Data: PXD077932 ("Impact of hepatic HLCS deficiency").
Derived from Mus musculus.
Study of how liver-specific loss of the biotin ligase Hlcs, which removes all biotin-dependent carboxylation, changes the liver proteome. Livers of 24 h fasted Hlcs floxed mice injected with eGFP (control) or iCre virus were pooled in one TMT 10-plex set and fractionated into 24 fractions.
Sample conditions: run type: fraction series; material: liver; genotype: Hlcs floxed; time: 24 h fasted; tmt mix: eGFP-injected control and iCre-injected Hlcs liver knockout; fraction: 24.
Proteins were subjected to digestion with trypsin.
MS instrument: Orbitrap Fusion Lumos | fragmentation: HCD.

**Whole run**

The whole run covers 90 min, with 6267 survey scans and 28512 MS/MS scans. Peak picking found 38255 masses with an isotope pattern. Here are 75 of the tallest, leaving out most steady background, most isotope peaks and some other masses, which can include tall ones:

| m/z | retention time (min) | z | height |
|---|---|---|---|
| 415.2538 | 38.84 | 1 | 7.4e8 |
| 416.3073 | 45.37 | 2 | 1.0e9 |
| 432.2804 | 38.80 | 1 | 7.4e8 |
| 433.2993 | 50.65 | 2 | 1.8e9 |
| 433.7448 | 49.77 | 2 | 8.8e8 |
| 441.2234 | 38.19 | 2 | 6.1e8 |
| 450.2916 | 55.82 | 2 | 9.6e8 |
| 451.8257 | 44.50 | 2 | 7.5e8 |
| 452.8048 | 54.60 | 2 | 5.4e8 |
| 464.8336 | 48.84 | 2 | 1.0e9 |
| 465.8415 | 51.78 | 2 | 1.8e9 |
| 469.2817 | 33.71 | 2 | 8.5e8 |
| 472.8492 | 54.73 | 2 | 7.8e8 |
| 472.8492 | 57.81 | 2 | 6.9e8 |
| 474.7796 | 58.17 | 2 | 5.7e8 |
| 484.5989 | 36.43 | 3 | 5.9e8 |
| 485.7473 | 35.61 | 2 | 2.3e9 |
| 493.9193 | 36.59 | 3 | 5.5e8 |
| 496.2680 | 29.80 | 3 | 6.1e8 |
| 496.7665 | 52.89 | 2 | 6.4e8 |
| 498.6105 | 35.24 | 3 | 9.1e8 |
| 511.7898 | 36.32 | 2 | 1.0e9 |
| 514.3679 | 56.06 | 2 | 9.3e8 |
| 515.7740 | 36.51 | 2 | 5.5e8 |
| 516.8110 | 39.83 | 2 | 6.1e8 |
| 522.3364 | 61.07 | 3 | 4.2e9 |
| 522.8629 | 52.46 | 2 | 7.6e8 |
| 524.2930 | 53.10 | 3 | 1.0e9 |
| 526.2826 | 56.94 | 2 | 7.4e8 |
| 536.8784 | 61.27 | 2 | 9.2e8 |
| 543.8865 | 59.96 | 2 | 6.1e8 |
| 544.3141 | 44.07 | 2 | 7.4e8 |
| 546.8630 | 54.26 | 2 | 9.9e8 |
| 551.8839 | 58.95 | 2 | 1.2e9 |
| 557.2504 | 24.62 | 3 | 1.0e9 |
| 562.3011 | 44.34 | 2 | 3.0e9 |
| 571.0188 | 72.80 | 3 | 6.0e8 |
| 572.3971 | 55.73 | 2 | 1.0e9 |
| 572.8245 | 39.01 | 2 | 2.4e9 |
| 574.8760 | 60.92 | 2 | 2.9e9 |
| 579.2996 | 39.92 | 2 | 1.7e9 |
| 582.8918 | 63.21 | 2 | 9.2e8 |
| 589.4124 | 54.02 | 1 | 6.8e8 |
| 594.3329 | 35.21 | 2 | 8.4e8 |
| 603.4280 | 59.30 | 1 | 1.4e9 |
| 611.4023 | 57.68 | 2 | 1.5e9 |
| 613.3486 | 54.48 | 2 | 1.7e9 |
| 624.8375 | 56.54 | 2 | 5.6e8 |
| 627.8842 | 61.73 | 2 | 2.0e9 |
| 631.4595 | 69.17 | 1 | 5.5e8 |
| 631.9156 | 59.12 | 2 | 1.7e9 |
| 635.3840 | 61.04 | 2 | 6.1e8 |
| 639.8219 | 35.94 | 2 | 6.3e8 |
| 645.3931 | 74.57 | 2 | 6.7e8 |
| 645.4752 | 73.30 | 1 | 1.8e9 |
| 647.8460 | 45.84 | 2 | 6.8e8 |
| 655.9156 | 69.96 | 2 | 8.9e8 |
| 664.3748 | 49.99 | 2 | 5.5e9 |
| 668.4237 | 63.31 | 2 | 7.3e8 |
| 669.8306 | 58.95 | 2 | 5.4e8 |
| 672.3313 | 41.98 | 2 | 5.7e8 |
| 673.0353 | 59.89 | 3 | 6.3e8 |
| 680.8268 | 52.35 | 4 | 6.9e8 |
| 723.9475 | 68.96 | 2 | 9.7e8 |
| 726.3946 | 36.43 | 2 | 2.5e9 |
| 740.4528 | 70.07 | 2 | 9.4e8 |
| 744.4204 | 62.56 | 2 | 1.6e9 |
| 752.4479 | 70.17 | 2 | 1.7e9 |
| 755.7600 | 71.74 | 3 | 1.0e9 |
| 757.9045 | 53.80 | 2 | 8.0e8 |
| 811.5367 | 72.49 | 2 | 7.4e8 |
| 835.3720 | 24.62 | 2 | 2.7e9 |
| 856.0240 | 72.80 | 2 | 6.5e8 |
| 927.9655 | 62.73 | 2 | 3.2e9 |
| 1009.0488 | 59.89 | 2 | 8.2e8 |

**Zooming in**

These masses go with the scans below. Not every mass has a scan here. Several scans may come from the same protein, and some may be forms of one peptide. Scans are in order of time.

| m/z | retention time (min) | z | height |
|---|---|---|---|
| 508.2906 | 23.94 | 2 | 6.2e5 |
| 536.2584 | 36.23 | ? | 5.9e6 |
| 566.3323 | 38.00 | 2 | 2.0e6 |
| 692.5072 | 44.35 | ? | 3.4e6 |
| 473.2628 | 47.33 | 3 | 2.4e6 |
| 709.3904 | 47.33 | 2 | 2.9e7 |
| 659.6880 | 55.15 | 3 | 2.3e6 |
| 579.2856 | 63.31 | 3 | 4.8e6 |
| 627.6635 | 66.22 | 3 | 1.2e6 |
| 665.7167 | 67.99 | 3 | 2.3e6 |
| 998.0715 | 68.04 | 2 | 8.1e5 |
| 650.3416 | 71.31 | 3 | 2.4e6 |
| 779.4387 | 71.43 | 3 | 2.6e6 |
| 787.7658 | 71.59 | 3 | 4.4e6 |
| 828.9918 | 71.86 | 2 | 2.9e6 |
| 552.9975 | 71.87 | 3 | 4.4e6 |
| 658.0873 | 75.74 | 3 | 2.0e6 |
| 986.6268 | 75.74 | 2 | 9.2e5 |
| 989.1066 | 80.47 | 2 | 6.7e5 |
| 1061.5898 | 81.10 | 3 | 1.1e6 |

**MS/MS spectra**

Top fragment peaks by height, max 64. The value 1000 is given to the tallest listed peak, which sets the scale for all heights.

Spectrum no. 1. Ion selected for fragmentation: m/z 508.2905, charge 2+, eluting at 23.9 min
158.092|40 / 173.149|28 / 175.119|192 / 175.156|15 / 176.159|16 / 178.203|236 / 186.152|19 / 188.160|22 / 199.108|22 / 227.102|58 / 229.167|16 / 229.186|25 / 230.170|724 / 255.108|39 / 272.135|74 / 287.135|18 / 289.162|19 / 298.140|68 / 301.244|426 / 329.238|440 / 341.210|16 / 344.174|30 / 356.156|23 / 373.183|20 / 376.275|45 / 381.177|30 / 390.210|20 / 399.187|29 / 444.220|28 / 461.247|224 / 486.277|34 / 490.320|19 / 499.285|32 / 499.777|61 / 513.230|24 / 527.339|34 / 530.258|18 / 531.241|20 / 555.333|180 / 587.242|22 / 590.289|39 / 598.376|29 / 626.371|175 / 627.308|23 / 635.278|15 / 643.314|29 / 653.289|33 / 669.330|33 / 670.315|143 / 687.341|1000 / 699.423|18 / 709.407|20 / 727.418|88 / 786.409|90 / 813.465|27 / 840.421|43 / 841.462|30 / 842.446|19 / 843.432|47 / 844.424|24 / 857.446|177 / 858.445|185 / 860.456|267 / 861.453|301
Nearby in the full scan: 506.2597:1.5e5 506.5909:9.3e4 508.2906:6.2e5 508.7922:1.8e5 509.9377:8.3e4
Rank 1: [+229.1629]-VPEATNR 0.99
From: Antithrombin-III (Serpinc1, P32261)
Assignments: y1-NH3 (158.092) | y1 (175.119) | int. PE-CO (199.108) | int. PE (227.102) | intact tag (230.170) | y2-NH3 (272.135) | y5-NH3++ (287.135) | y2 (289.162) | int. PEA (298.140) | a1 (301.244) | b1 (329.238) | y6++ (344.174) | y3-NH3 (373.183) | y3 (390.210) | int. PEAT (399.187) | y4-NH3 (444.220) | y4 (461.247) | parent-H2O++ (499.285) | parent-NH3++ (499.777) | int. PEATN (513.230) | a3 (527.339) | b3 (555.333) | y5 (590.289) | a4 (598.376) | b4 (626.371) | y6-H2O (669.330) | y6-NH3 (670.315) | y6 (687.341) | a5 (699.423) | b5-H2O (709.407) | b5 (727.418) | a6 (813.465) | b6 (841.462)

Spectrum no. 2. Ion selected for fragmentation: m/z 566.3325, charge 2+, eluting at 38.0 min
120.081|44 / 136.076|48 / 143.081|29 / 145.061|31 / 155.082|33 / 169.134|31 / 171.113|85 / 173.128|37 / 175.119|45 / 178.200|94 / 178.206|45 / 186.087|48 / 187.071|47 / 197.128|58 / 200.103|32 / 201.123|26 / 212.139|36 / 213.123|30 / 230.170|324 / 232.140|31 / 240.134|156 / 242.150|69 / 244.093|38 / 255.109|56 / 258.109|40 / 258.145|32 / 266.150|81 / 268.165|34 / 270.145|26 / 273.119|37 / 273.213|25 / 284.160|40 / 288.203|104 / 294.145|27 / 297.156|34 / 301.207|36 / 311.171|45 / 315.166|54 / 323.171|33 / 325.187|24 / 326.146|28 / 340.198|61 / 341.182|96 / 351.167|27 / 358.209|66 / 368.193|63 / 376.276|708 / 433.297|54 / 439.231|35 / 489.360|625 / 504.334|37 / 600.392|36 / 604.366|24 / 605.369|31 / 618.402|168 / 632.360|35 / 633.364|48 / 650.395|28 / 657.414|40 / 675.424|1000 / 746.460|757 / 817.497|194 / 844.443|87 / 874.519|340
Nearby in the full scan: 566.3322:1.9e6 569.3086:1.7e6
Rank 1: GSLGAAGELK[+229.1629] 0.99
From: AHNAK nucleoprotein (Ahnak, E9Q616)
Assignments: int. AA (143.081) | b2 (145.061) | int. LG (171.113) | int. SL-CO (173.128) | int. GE (187.071) | int. GAA (200.103) | int. SL (201.123) | intact tag (230.170) | b3-H2O (240.134) | int. LGA (242.150) | int. AGE (258.109) | b3 (258.145) | b4-H2O (297.156) | b4 (315.166) | b5-H2O (368.193) | y1 (376.276) | b6-H2O (439.231) | y2 (489.360) | y3-H2O (600.392) | y3 (618.402) | y4-H2O (657.414) | y4 (675.424) | y5 (746.460) | y6 (817.497) | y7 (874.519)

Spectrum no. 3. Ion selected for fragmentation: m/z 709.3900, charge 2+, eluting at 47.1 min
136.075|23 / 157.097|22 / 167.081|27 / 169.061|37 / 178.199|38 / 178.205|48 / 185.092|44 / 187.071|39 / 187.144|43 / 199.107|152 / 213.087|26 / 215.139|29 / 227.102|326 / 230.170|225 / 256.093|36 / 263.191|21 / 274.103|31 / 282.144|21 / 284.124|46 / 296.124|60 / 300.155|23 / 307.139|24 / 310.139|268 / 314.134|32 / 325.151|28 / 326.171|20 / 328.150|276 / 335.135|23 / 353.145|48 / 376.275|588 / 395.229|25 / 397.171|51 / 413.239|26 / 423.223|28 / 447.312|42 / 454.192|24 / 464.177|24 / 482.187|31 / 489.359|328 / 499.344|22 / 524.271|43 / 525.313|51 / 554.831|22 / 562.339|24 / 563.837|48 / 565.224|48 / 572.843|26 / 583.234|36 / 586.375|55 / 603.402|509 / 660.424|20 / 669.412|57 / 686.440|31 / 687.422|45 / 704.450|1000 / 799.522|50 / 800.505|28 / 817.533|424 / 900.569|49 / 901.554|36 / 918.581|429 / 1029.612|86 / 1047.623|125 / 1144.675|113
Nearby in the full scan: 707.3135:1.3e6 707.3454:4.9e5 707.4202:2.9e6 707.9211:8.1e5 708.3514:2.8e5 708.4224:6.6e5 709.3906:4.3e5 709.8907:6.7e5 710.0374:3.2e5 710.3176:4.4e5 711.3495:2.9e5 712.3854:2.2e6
Rank 1: EGSPETLTNLK[+229.1629] 0.99
From: Very-long-chain (3R)-3-hydroxyacyl-CoA dehydratase 3 (Hacd3, Q8K2C9)
Assignments: int. SP-CO (157.097) | int. SP-H2O (167.081) | b2-H2O (169.061) | int. SP (185.092) | b2 (187.071) | int. TL-CO (187.144) | int. PE-CO (199.107) | int. TL (215.139) | int. PE (227.102) | intact tag (230.170) | b3-H2O (256.093) | b3 (274.103) | int. SPE-H2O (296.124) | int. PET-H2O (310.139) | int. SPE (314.134) | int. PET (328.150) | b4-H2O (353.145) | y1 (376.275) | b5-H2O (482.187) | y2 (489.359) | y8-H2O++ (563.837) | y8++ (572.843) | b6-H2O (583.234) | y3-NH3 (586.375) | y3 (603.402) | y4-H2O (686.440) | y4-NH3 (687.422) | y4 (704.450) | y5-H2O (799.522) | y5-NH3 (800.505) | y5 (817.533) | y6-H2O (900.569) | y6-NH3 (901.554) | y6 (918.581) | y7-H2O (1029.612) | y7 (1047.623) | y8 (1144.675)

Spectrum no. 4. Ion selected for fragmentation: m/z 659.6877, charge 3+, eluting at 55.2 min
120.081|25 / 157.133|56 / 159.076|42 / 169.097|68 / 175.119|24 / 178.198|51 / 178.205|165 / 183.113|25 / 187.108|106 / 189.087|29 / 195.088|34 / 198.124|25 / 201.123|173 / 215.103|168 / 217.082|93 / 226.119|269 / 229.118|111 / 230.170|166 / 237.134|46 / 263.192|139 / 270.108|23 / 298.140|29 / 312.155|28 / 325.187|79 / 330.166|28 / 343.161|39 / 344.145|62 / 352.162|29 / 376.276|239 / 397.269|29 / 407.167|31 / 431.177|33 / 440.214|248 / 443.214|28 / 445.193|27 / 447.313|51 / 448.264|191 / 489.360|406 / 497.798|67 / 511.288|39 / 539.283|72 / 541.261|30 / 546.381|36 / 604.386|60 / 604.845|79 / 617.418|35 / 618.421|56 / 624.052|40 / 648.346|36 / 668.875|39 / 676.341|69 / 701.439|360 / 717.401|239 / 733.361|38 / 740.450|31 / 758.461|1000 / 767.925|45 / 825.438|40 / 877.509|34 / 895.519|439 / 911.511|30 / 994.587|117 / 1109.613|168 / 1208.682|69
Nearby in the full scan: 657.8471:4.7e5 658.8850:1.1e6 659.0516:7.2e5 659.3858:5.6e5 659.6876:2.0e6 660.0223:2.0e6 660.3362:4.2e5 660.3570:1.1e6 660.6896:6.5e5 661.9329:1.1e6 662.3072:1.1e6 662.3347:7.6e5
Rank 1: VDIDTPQVDVHGPDLK[+229.1629] 0.99
From: AHNAK nucleoprotein (Ahnak, E9Q616)
Assignments: a2 (187.108) | int. DT-CO (189.087) | int. HG (195.088) | int. PQ-CO (198.124) | int. DI-CO (201.123) | b2 (215.103) | int. DT (217.082) | int. PQ (226.119) | int. DI (229.118) | intact tag (230.170) | int. VH (237.134) | int. GPD (270.108) | int. IDT-H2O (312.155) | int. PQV (325.187) | int. IDT (330.166) | int. QVD (343.161) | int. DID (344.145) | int. DVH (352.162) | y1 (376.276) | int. HGPD (407.167) | int. PQVD (440.214) | b4 (443.214) | int. DIDT (445.193) | y6++ (448.264) | y2 (489.360) | y7++ (497.798) | int. PQVDV (539.283) | y3 (604.386) | y9++ (604.845) | y10++ (668.875) | int. PQVDVH (676.341) | y4 (701.439) | y11++ (717.401) | y5-H2O (740.450) | y5 (758.461) | y12++ (767.925) | y13++ (825.438) | y6-H2O (877.509) | y6 (895.519) | y7 (994.587) | y8 (1109.613) | y9 (1208.682)

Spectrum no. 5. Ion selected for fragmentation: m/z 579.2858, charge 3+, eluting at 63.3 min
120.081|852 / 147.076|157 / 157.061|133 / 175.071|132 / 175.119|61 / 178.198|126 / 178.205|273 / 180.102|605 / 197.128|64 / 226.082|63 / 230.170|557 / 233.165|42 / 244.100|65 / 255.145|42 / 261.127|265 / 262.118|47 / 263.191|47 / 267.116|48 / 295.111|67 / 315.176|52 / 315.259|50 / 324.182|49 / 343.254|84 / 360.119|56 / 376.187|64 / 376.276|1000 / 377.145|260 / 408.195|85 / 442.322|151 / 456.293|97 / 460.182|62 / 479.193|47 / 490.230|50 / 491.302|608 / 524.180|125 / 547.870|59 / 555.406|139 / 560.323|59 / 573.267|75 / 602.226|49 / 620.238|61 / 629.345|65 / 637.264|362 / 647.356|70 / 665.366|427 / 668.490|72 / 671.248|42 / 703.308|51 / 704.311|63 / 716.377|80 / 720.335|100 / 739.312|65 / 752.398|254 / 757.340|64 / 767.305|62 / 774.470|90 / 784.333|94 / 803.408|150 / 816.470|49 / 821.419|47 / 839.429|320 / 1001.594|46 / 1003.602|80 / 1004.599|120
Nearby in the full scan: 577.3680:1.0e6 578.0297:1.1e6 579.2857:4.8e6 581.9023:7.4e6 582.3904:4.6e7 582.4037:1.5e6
Rank 1: LM[+15.9949]FNDFLSSSSDK[+229.1629] 0.99
From: Hydroxymethylglutaryl-CoA synthase, mitochondrial (Hmgcs2, P54869)
Assignments: immonium F (120.081) | int. SS-CO (147.076) | int. SS-H2O (157.061) | int. SS (175.071) | b2-CH4SO (197.128) | intact tag (230.170) | b2 (261.127) | int. FN (262.118) | int. M[+15.9949]F-CO (267.116) | int. M[+15.9949]F (295.111) | y4-H2O++ (324.182) | int. DFL (376.187) | y1 (376.276) | int. FND (377.145) | b3 (408.195) | int. NDFL (490.230) | y2 (491.302) | int. M[+15.9949]FND (524.180) | y3-H2O (560.323) | b5-CH4SO (573.267) | b5-NH3 (620.238) | b5 (637.264) | y4-H2O (647.356) | y4 (665.366) | b6-CH4SO (720.335) | y5 (752.398) | b6-NH3 (767.305) | b6 (784.333) | y6-H2O (821.419) | y6 (839.429)

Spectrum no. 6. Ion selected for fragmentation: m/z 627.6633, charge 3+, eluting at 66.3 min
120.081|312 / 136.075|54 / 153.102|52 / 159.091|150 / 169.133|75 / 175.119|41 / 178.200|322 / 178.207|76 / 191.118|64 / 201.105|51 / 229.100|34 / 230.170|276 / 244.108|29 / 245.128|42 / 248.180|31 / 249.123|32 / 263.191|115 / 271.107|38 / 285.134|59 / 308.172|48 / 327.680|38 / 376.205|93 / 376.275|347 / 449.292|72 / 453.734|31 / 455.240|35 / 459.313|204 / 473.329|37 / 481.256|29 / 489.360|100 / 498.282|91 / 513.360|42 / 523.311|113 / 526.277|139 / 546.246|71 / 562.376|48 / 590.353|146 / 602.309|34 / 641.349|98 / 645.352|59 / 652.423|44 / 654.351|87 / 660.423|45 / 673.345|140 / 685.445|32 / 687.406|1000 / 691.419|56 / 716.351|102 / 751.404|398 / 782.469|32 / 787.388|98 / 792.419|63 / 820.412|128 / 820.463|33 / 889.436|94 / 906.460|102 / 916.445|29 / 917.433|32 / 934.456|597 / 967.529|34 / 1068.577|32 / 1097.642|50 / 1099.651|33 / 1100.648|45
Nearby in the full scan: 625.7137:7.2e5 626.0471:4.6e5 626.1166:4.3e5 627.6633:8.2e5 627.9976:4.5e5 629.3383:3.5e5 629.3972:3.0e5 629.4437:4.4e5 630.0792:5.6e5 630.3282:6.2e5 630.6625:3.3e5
Rank 1: FAGLHFFNPVPMM[+15.9949]K[+229.1629] 0.98
From: Hydroxyacyl-coenzyme A dehydrogenase, mitochondrial (Hadh, Q61425)
Assignments: immonium F (120.081) | a2 (191.118) | intact tag (230.170) | int. GLH (308.172) | y3++ (327.680) | y4++ (376.205) | y1 (376.275) | int. GLHF (455.240) | y2-CH4SO (459.313) | a5 (498.282) | y2 (523.311) | b5 (526.277) | int. HFFN (546.246) | y3-CH4SO (590.353) | a6 (645.352) | y3 (654.351) | b6 (673.345) | y4-CH4SO (687.406) | y4 (751.404) | a7 (792.419) | b7 (820.412) | a8 (906.460) | b8-H2O (916.445) | b8-NH3 (917.433) | b8 (934.456)

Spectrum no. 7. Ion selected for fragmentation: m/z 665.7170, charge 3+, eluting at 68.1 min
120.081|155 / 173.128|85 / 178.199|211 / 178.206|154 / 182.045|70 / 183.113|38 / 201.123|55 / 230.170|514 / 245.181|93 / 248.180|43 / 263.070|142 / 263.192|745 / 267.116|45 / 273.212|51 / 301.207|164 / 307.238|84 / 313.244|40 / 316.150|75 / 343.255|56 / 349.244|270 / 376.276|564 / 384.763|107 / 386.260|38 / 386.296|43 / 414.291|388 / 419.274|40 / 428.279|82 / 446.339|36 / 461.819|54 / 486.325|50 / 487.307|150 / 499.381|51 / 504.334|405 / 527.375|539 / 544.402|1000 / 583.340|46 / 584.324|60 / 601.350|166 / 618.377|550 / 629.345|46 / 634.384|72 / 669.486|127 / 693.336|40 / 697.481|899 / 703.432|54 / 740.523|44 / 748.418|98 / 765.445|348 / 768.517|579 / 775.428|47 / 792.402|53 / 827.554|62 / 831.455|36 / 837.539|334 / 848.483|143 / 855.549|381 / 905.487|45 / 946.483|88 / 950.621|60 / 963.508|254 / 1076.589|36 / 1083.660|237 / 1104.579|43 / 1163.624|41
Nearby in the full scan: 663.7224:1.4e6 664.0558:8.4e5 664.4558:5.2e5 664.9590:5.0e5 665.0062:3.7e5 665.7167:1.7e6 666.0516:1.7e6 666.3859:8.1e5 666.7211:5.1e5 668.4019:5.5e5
Rank 1: [+229.1629]-ALLK[+42.0106]ASLDM[+15.9949]FNQK[+229.1629] 0.90
From: Hydroxymethylglutaryl-CoA synthase, mitochondrial (Hmgcs2, P54869)
Assignments: immonium F (120.081) | int. SL-CO (173.128) | int. SL-H2O (183.113) | int. SL (201.123) | intact tag (230.170) | int. DM[+15.9949] (263.070) | a1 (273.212) | b1 (301.207) | int. SLD (316.150) | b4++ (349.244) | y1 (376.276) | b5++ (384.763) | a2 (386.296) | b2 (414.291) | b6-H2O++ (419.274) | b6++ (428.279) | y2-H2O (486.325) | y2-NH3 (487.307) | a3 (499.381) | y2 (504.334) | b3 (527.375) | y3-NH3 (601.350) | y3 (618.377) | a4 (669.486) | b4 (697.481) | a5 (740.523) | y4-NH3 (748.418) | y4 (765.445) | b5 (768.517) | a6 (827.554) | b6-H2O (837.539) | y5-CH4SO (848.483) | b6 (855.549) | b7-H2O (950.621) | y6-CH4SO (963.508) | y7-CH4SO (1076.589) | b8 (1083.660) | y8-CH4SO (1163.624)

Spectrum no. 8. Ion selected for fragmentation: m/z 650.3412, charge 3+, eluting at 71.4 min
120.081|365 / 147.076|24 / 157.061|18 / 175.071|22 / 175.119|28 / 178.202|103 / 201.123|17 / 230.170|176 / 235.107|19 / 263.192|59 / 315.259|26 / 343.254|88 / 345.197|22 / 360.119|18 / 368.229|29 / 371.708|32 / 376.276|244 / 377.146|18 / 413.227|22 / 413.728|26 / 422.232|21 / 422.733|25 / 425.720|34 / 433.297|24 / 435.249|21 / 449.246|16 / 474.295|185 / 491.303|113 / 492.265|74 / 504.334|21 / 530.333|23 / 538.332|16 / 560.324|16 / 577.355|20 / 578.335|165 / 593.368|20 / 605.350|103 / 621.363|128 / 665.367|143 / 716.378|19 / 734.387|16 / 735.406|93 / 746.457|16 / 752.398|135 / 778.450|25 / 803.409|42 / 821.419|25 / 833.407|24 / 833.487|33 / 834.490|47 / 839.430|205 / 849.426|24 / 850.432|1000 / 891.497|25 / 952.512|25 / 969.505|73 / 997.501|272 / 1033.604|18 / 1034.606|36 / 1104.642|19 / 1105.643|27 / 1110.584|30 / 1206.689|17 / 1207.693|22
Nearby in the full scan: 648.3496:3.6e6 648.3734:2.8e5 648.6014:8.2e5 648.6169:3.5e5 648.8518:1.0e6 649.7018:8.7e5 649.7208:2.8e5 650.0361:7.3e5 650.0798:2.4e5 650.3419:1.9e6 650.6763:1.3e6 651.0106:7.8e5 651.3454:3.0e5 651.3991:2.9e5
Compared with scan 5, the neutral mass is about 213.17 Da heavier. The peaks in common include that scan's y1, y2, y4, y5 and y6. Shifted by that mass: scan 5's b2 to 474.295, b3 to 621.363, b5 to 850.432, b6 to 997.501.
Rank 1: [+229.1629]-LMFNDFLSSSSDK[+229.1629] 0.99
From: Hydroxymethylglutaryl-CoA synthase, mitochondrial (Hmgcs2, P54869)
Assignments: immonium F (120.081) | int. SS-CO (147.076) | int. SS-H2O (157.061) | int. SS (175.071) | int. LS (201.123) | intact tag (230.170) | a1 (315.259) | b1 (343.254) | y1 (376.276) | int. FND (377.146) | b2 (474.295) | y2 (491.303) | y3-H2O (560.324) | y3 (578.335) | a3 (593.368) | b3 (621.363) | y4 (665.367) | y5-H2O (734.387) | b4 (735.406) | y5 (752.398) | y6-H2O (821.419) | b5-NH3 (833.407) | y6 (839.430) | b5 (850.432) | y7 (952.512) | a6 (969.505) | b6 (997.501) | b7 (1110.584)

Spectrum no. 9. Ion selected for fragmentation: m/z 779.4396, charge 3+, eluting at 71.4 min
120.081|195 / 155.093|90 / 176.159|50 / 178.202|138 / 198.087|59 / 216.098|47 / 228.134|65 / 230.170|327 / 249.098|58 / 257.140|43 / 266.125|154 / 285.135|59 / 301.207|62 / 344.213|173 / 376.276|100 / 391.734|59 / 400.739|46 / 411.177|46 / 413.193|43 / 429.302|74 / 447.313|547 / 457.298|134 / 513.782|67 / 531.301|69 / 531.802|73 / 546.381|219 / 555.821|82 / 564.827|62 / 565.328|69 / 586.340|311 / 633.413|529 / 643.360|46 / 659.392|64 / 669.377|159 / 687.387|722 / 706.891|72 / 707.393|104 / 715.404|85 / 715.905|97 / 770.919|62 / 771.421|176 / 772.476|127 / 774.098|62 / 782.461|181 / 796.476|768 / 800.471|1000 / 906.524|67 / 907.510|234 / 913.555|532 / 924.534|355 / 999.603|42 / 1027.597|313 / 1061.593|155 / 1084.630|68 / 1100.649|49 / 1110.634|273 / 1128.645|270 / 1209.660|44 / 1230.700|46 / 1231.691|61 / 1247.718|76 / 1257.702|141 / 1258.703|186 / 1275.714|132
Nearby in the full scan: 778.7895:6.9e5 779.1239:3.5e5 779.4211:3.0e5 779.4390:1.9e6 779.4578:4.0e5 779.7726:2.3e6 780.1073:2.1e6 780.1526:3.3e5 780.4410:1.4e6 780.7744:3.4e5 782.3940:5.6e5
Rank 1: [+229.1629]-EVTQLLNTMGHHTVGLK[+229.1629] 0.75
From: AHNAK nucleoprotein (Ahnak, E9Q616), if the peptide is right
Assignments: intact tag (230.170) | y1 (376.276) | y3 (546.381) | a4 (659.392) | b4-H2O (669.377) | b4 (687.387) | a5 (772.476) | b5-H2O (782.461) | b5 (800.471) | b6 (913.555) | a7 (999.603) | b7 (1027.597) | a8 (1100.649) | b8-H2O (1110.634) | b8 (1128.645)

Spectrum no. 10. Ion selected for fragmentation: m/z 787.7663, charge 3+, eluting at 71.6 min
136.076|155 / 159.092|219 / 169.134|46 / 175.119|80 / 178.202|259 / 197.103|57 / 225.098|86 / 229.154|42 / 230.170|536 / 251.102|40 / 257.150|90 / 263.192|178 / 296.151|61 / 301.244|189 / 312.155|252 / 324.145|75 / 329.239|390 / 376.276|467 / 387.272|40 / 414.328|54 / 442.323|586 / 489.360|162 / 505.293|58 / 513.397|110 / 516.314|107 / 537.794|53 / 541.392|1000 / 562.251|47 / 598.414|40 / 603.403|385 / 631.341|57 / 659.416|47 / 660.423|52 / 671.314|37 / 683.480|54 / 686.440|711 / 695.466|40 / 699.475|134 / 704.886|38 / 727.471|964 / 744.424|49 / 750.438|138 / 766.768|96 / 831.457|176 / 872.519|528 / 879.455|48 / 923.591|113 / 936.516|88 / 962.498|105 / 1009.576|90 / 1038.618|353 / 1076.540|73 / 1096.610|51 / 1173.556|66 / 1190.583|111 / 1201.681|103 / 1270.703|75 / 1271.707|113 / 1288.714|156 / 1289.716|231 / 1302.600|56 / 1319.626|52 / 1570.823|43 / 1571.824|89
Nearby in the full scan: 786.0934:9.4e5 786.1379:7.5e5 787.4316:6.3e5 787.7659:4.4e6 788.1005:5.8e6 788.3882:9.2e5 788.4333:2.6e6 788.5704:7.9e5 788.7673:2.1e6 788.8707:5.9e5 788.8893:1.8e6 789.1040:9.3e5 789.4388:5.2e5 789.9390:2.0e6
Rank 1: [+229.1629]-VLVWPVDYSHWM[+15.9949]NIK[+229.1629] 0.99
From: UDP-glucuronosyltransferase (Ugt2b36, Q3UEP4)
Assignments: immonium Y (136.076) | immonium W (159.092) | int. SH-CO (197.103) | int. SH (225.098) | intact tag (230.170) | int. YS (251.102) | int. HW-CO (296.151) | a1 (301.244) | int. PVD (312.155) | int. HW (324.145) | b1 (329.239) | y1 (376.276) | a2 (414.328) | b2 (442.323) | y2 (489.360) | a3 (513.397) | b3 (541.392) | int. PVDYS (562.251) | y3 (603.403) | y4-CH4SO (686.440) | a4 (699.475) | b4 (727.471) | y4 (750.438) | y5-CH4SO (872.519) | b6 (923.591) | y5 (936.516) | y6-CH4SO (1009.576) | b7 (1038.618) | y7-CH4SO (1096.610) | b8 (1201.681) | b9-H2O (1270.703) | b9-H2O M+1 (1271.707) | b9 (1288.714) | b9 M+1 (1289.716) | y11-CH4SO (1570.823)

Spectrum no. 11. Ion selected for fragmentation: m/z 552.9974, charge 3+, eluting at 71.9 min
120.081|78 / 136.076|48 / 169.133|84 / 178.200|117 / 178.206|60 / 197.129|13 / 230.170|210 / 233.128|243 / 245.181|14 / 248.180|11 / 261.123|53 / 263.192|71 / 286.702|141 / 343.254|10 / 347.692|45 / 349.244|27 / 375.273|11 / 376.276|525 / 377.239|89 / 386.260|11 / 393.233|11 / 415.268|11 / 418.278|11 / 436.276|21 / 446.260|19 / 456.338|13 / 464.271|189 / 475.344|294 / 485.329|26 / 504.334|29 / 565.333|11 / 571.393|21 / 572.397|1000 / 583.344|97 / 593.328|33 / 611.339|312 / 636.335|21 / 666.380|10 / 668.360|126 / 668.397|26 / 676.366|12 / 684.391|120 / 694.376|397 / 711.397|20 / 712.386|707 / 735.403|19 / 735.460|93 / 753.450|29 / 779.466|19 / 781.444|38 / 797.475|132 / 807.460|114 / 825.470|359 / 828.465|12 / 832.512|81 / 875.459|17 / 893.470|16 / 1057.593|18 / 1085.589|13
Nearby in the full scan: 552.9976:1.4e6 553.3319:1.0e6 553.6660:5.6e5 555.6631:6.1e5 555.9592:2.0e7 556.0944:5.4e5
Rank 1: [+229.1629]-FSFTLPYPVK[+229.1629] 0.99
From: Very-long-chain (3R)-3-hydroxyacyl-CoA dehydratase 3 (Hacd3, Q8K2C9)
Assignments: immonium F (120.081) | immonium Y (136.076) | int. PV-CO (169.133) | int. PV (197.129) | intact tag (230.170) | int. PY-CO (233.128) | int. PY (261.123) | y3++ (286.702) | a1 (349.244) | y1 (376.276) | b1 (377.239) | a2 (436.276) | b2-H2O (446.260) | b2 (464.271) | y2 (475.344) | y3 (572.397) | a3 (583.344) | b3-H2O (593.328) | b3 (611.339) | a4 (684.391) | b4-H2O (694.376) | b4 (712.386) | y4 (735.460) | a5 (797.475) | b5-H2O (807.460) | b5 (825.470) | y5 (832.512) | a7 (1057.593) | b7 (1085.589)

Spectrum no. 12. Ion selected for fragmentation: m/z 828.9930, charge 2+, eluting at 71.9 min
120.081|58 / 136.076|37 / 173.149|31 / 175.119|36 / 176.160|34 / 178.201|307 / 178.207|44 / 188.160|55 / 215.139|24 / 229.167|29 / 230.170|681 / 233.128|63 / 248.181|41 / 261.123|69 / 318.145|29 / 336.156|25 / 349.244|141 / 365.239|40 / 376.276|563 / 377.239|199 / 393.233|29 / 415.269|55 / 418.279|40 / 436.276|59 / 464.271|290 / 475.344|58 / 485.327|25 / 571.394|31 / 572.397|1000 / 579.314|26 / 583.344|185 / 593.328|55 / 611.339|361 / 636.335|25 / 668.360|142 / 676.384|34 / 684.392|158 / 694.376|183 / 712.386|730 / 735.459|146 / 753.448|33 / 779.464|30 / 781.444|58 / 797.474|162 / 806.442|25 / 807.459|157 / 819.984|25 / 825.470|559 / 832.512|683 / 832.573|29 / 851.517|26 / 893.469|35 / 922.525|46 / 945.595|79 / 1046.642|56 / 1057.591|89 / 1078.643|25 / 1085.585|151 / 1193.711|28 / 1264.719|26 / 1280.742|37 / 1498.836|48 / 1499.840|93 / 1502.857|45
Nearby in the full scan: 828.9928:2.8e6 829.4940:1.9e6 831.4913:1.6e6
Same neutral mass as scan 11, at another charge and at about the same time. Recurring here: that scan's b4, b5, b7, y1, y2, y3, y4 and y5.
Rank 1: [+229.1629]-FSFTLPYPVK[+229.1629] 0.99
From: Very-long-chain (3R)-3-hydroxyacyl-CoA dehydratase 3 (Hacd3, Q8K2C9)
Assignments: immonium F (120.081) | immonium Y (136.076) | int. TL (215.139) | intact tag (230.170) | int. PY-CO (233.128) | int. PY (261.123) | int. SFT-H2O (318.145) | int. SFT (336.156) | a1 (349.244) | y1 (376.276) | b1 (377.239) | a2 (436.276) | b2 (464.271) | y2 (475.344) | y3 (572.397) | a3 (583.344) | b3-H2O (593.328) | b3 (611.339) | a4 (684.392) | b4-H2O (694.376) | b4 (712.386) | y4 (735.459) | a5 (797.474) | b5-H2O (807.459) | parent-H2O++ (819.984) | b5 (825.470) | y5 (832.512) | b6 (922.525) | y6 (945.595) | y7 (1046.642) | a7 (1057.591) | b7 (1085.585) | y8 (1193.711) | y9 (1280.742)

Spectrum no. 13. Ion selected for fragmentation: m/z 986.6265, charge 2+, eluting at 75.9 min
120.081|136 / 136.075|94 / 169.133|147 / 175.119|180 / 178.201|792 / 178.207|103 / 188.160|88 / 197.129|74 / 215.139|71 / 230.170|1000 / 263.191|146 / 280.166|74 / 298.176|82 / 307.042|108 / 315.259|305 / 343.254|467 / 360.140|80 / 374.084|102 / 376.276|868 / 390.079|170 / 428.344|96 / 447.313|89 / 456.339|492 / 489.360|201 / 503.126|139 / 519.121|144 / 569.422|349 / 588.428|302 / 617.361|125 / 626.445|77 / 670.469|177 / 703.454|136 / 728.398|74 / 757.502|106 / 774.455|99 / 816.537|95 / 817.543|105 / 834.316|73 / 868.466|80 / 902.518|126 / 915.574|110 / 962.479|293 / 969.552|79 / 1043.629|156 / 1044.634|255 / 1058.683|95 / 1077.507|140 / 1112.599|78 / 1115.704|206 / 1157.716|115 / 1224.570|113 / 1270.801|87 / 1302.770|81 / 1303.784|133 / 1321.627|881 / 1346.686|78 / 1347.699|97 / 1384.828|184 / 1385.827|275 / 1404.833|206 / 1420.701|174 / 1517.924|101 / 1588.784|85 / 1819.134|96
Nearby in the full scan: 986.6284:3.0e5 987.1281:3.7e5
Rank 1: [+229.1629]-LLLTSTGAGIIDVIK[+229.1629] 0.99
From: Chitinase-like protein 3 (Chil3, O35744)
Assignments: intact tag (230.170) | a1 (315.259) | b1 (343.254) | y1 (376.276) | a2 (428.344) | b2 (456.339) | y2 (489.360) | b3 (569.422) | y3 (588.428) | b4 (670.469) | y4 (703.454) | b5 (757.502) | y5 (816.537) | b7 (915.574) | b9 (1043.629) | b12 (1384.828) | y12-H2O (1385.827)

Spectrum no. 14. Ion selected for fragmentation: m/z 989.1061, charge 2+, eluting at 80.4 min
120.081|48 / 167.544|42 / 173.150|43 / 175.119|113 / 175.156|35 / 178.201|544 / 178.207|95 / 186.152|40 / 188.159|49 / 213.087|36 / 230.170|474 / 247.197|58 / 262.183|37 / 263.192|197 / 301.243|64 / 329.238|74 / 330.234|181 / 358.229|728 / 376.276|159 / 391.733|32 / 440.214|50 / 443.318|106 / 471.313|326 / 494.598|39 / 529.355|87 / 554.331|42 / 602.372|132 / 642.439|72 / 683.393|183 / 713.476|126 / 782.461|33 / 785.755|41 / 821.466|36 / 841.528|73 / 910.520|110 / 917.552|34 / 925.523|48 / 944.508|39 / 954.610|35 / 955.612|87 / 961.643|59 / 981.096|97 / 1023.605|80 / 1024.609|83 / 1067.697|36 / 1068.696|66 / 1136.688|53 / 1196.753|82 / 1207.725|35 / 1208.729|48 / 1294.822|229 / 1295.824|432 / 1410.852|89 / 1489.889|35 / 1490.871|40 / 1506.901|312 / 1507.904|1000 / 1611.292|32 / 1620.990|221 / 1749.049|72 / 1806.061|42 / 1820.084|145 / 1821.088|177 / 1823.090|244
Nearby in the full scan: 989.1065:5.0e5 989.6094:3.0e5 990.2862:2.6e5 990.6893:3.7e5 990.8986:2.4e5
Rank 1: [+229.1629]-QLPDVQLLAQQLLLR 0.99
From: Prostaglandin G/H synthase 1 (Ptgs1, P22437)
Assignments: y1 (175.119) | intact tag (230.170) | a1 (330.234) | b1 (358.229) | int. PDVQ (440.214) | a2 (443.318) | b2 (471.313) | b4 (683.393) | b5 (782.461) | y7 (841.528) | b6 (910.520) | y8 (954.610) | b7 (1023.605) | b7 M+1 (1024.609) | y9 (1067.697) | b8 (1136.688) | b9 (1207.725) | b9 M+1 (1208.729) | y11 (1294.822) | y13 (1506.901)

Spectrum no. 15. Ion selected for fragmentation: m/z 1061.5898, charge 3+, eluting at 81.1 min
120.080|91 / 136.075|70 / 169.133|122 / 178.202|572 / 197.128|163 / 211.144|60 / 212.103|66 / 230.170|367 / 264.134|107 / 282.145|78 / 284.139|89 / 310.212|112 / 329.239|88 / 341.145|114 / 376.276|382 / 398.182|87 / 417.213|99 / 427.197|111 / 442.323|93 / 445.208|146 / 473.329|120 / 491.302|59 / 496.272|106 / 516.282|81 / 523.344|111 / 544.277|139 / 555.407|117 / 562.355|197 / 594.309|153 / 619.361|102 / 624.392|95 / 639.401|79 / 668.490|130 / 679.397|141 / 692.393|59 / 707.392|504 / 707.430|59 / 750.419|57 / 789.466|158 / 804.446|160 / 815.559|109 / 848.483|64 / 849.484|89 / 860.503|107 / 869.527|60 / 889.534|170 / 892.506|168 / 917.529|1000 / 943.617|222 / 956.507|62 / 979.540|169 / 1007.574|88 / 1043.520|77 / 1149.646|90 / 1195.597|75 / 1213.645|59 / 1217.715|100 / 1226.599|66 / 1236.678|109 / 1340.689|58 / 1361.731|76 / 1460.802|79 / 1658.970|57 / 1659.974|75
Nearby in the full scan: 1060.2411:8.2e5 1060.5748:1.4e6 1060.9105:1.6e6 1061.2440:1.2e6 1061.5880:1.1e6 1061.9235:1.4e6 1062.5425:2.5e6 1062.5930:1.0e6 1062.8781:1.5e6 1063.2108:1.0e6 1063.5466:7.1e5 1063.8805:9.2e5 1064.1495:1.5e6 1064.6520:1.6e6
Rank 1: [+229.1629]-YSGGLPLPPSYVPVILSGLSGQM[+15.9949]TFK[+229.1629] 0.90
From: UDP-glucuronosyltransferase (Ugt2b36, Q3UEP4)
Assignments: immonium F (120.080) | immonium Y (136.075) | intact tag (230.170) | int. PPS-H2O (264.134) | int. PPS (282.145) | int. PVI (310.212) | y1 (376.276) | int. PPSY (445.208) | y2 (523.344) | int. PPSYV (544.277) | b4 (594.309) | y3 (624.392) | a5 (679.397) | b5 (707.392) | y4-CH4SO (707.430) | b6 (804.446) | a7 (889.534) | y6-CH4SO (892.506) | b7 (917.529) | y6 (956.507) | y7-CH4SO (979.540) | y9-CH4SO (1149.646) | y9 (1213.645) | y10-CH4SO (1236.678) | b11 (1361.731) | b12 (1460.802) | y14-CH4SO (1658.970) | y14-CH4SO M+1 (1659.974)

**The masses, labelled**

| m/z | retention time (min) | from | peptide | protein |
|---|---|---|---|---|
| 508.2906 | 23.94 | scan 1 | [+229.1629]-VPEATNR | Serpinc1 |
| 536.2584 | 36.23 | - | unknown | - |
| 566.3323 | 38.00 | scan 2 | GSLGAAGELK[+229.1629] | Ahnak |
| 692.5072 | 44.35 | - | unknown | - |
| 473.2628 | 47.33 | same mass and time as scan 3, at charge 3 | EGSPETLTNLK[+229.1629] | Hacd3 |
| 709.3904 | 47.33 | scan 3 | EGSPETLTNLK[+229.1629] | Hacd3 |
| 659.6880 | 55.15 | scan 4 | VDIDTPQVDVHGPDLK[+229.1629] | Ahnak |
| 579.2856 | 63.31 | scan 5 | LM[+15.9949]FNDFLSSSSDK[+229.1629] | Hmgcs2 |
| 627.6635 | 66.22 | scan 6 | FAGLHFFNPVPMM[+15.9949]K[+229.1629] | Hadh |
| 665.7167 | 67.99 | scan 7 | [+229.1629]-ALLK[+42.0106]ASLDM[+15.9949]FNQK[+229.1629] | Hmgcs2 |
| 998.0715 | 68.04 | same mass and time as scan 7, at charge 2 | [+229.1629]-ALLK[+42.0106]ASLDM[+15.9949]FNQK[+229.1629] | Hmgcs2 |
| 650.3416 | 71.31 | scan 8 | [+229.1629]-LMFNDFLSSSSDK[+229.1629] | Hmgcs2 |
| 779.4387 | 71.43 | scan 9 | [+229.1629]-EVTQLLNTMGHHTVGLK[+229.1629] (uncertain) | Ahnak, if the peptide is right |
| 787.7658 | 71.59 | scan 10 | [+229.1629]-VLVWPVDYSHWM[+15.9949]NIK[+229.1629] | Ugt2b36 |
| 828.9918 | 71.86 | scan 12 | [+229.1629]-FSFTLPYPVK[+229.1629] | Hacd3 |
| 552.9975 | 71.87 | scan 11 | [+229.1629]-FSFTLPYPVK[+229.1629] | Hacd3 |
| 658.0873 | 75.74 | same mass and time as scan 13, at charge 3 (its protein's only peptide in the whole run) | [+229.1629]-LLLTSTGAGIIDVIK[+229.1629] | Chil3 (rests on one peptide) |
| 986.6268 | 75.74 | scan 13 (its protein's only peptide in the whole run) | [+229.1629]-LLLTSTGAGIIDVIK[+229.1629] | Chil3 (rests on one peptide) |
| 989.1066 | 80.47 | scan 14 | [+229.1629]-QLPDVQLLAQQLLLR | Ptgs1 |
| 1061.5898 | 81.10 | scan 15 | [+229.1629]-YSGGLPLPPSYVPVILSGLSGQM[+15.9949]TFK[+229.1629] | Ugt2b36 |

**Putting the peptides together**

- Scans 2 and 4: 2 peptides of AHNAK nucleoprotein (Ahnak, E9Q616). These scans cover residues 732-747 and 5243-5252 of its 5656 residues. Scan 9 may belong here too.
- Scans 3, 11 and 12: 2 peptides of Very-long-chain (3R)-3-hydroxyacyl-CoA dehydratase 3 (Hacd3, Q8K2C9). These scans cover residues 136-146 and 310-319 of its 362 residues.
- Scans 5, 7 and 8: 2 peptides of Hydroxymethylglutaryl-CoA synthase, mitochondrial (Hmgcs2, P54869). These scans cover residues 315-327 and 355-367 of its 508 residues.
- Scans 10 and 15: 2 peptides of UDP-glucuronosyltransferase (Ugt2b36, Q3UEP4). These scans cover residues 26-40 and 184-209 of its 530 residues.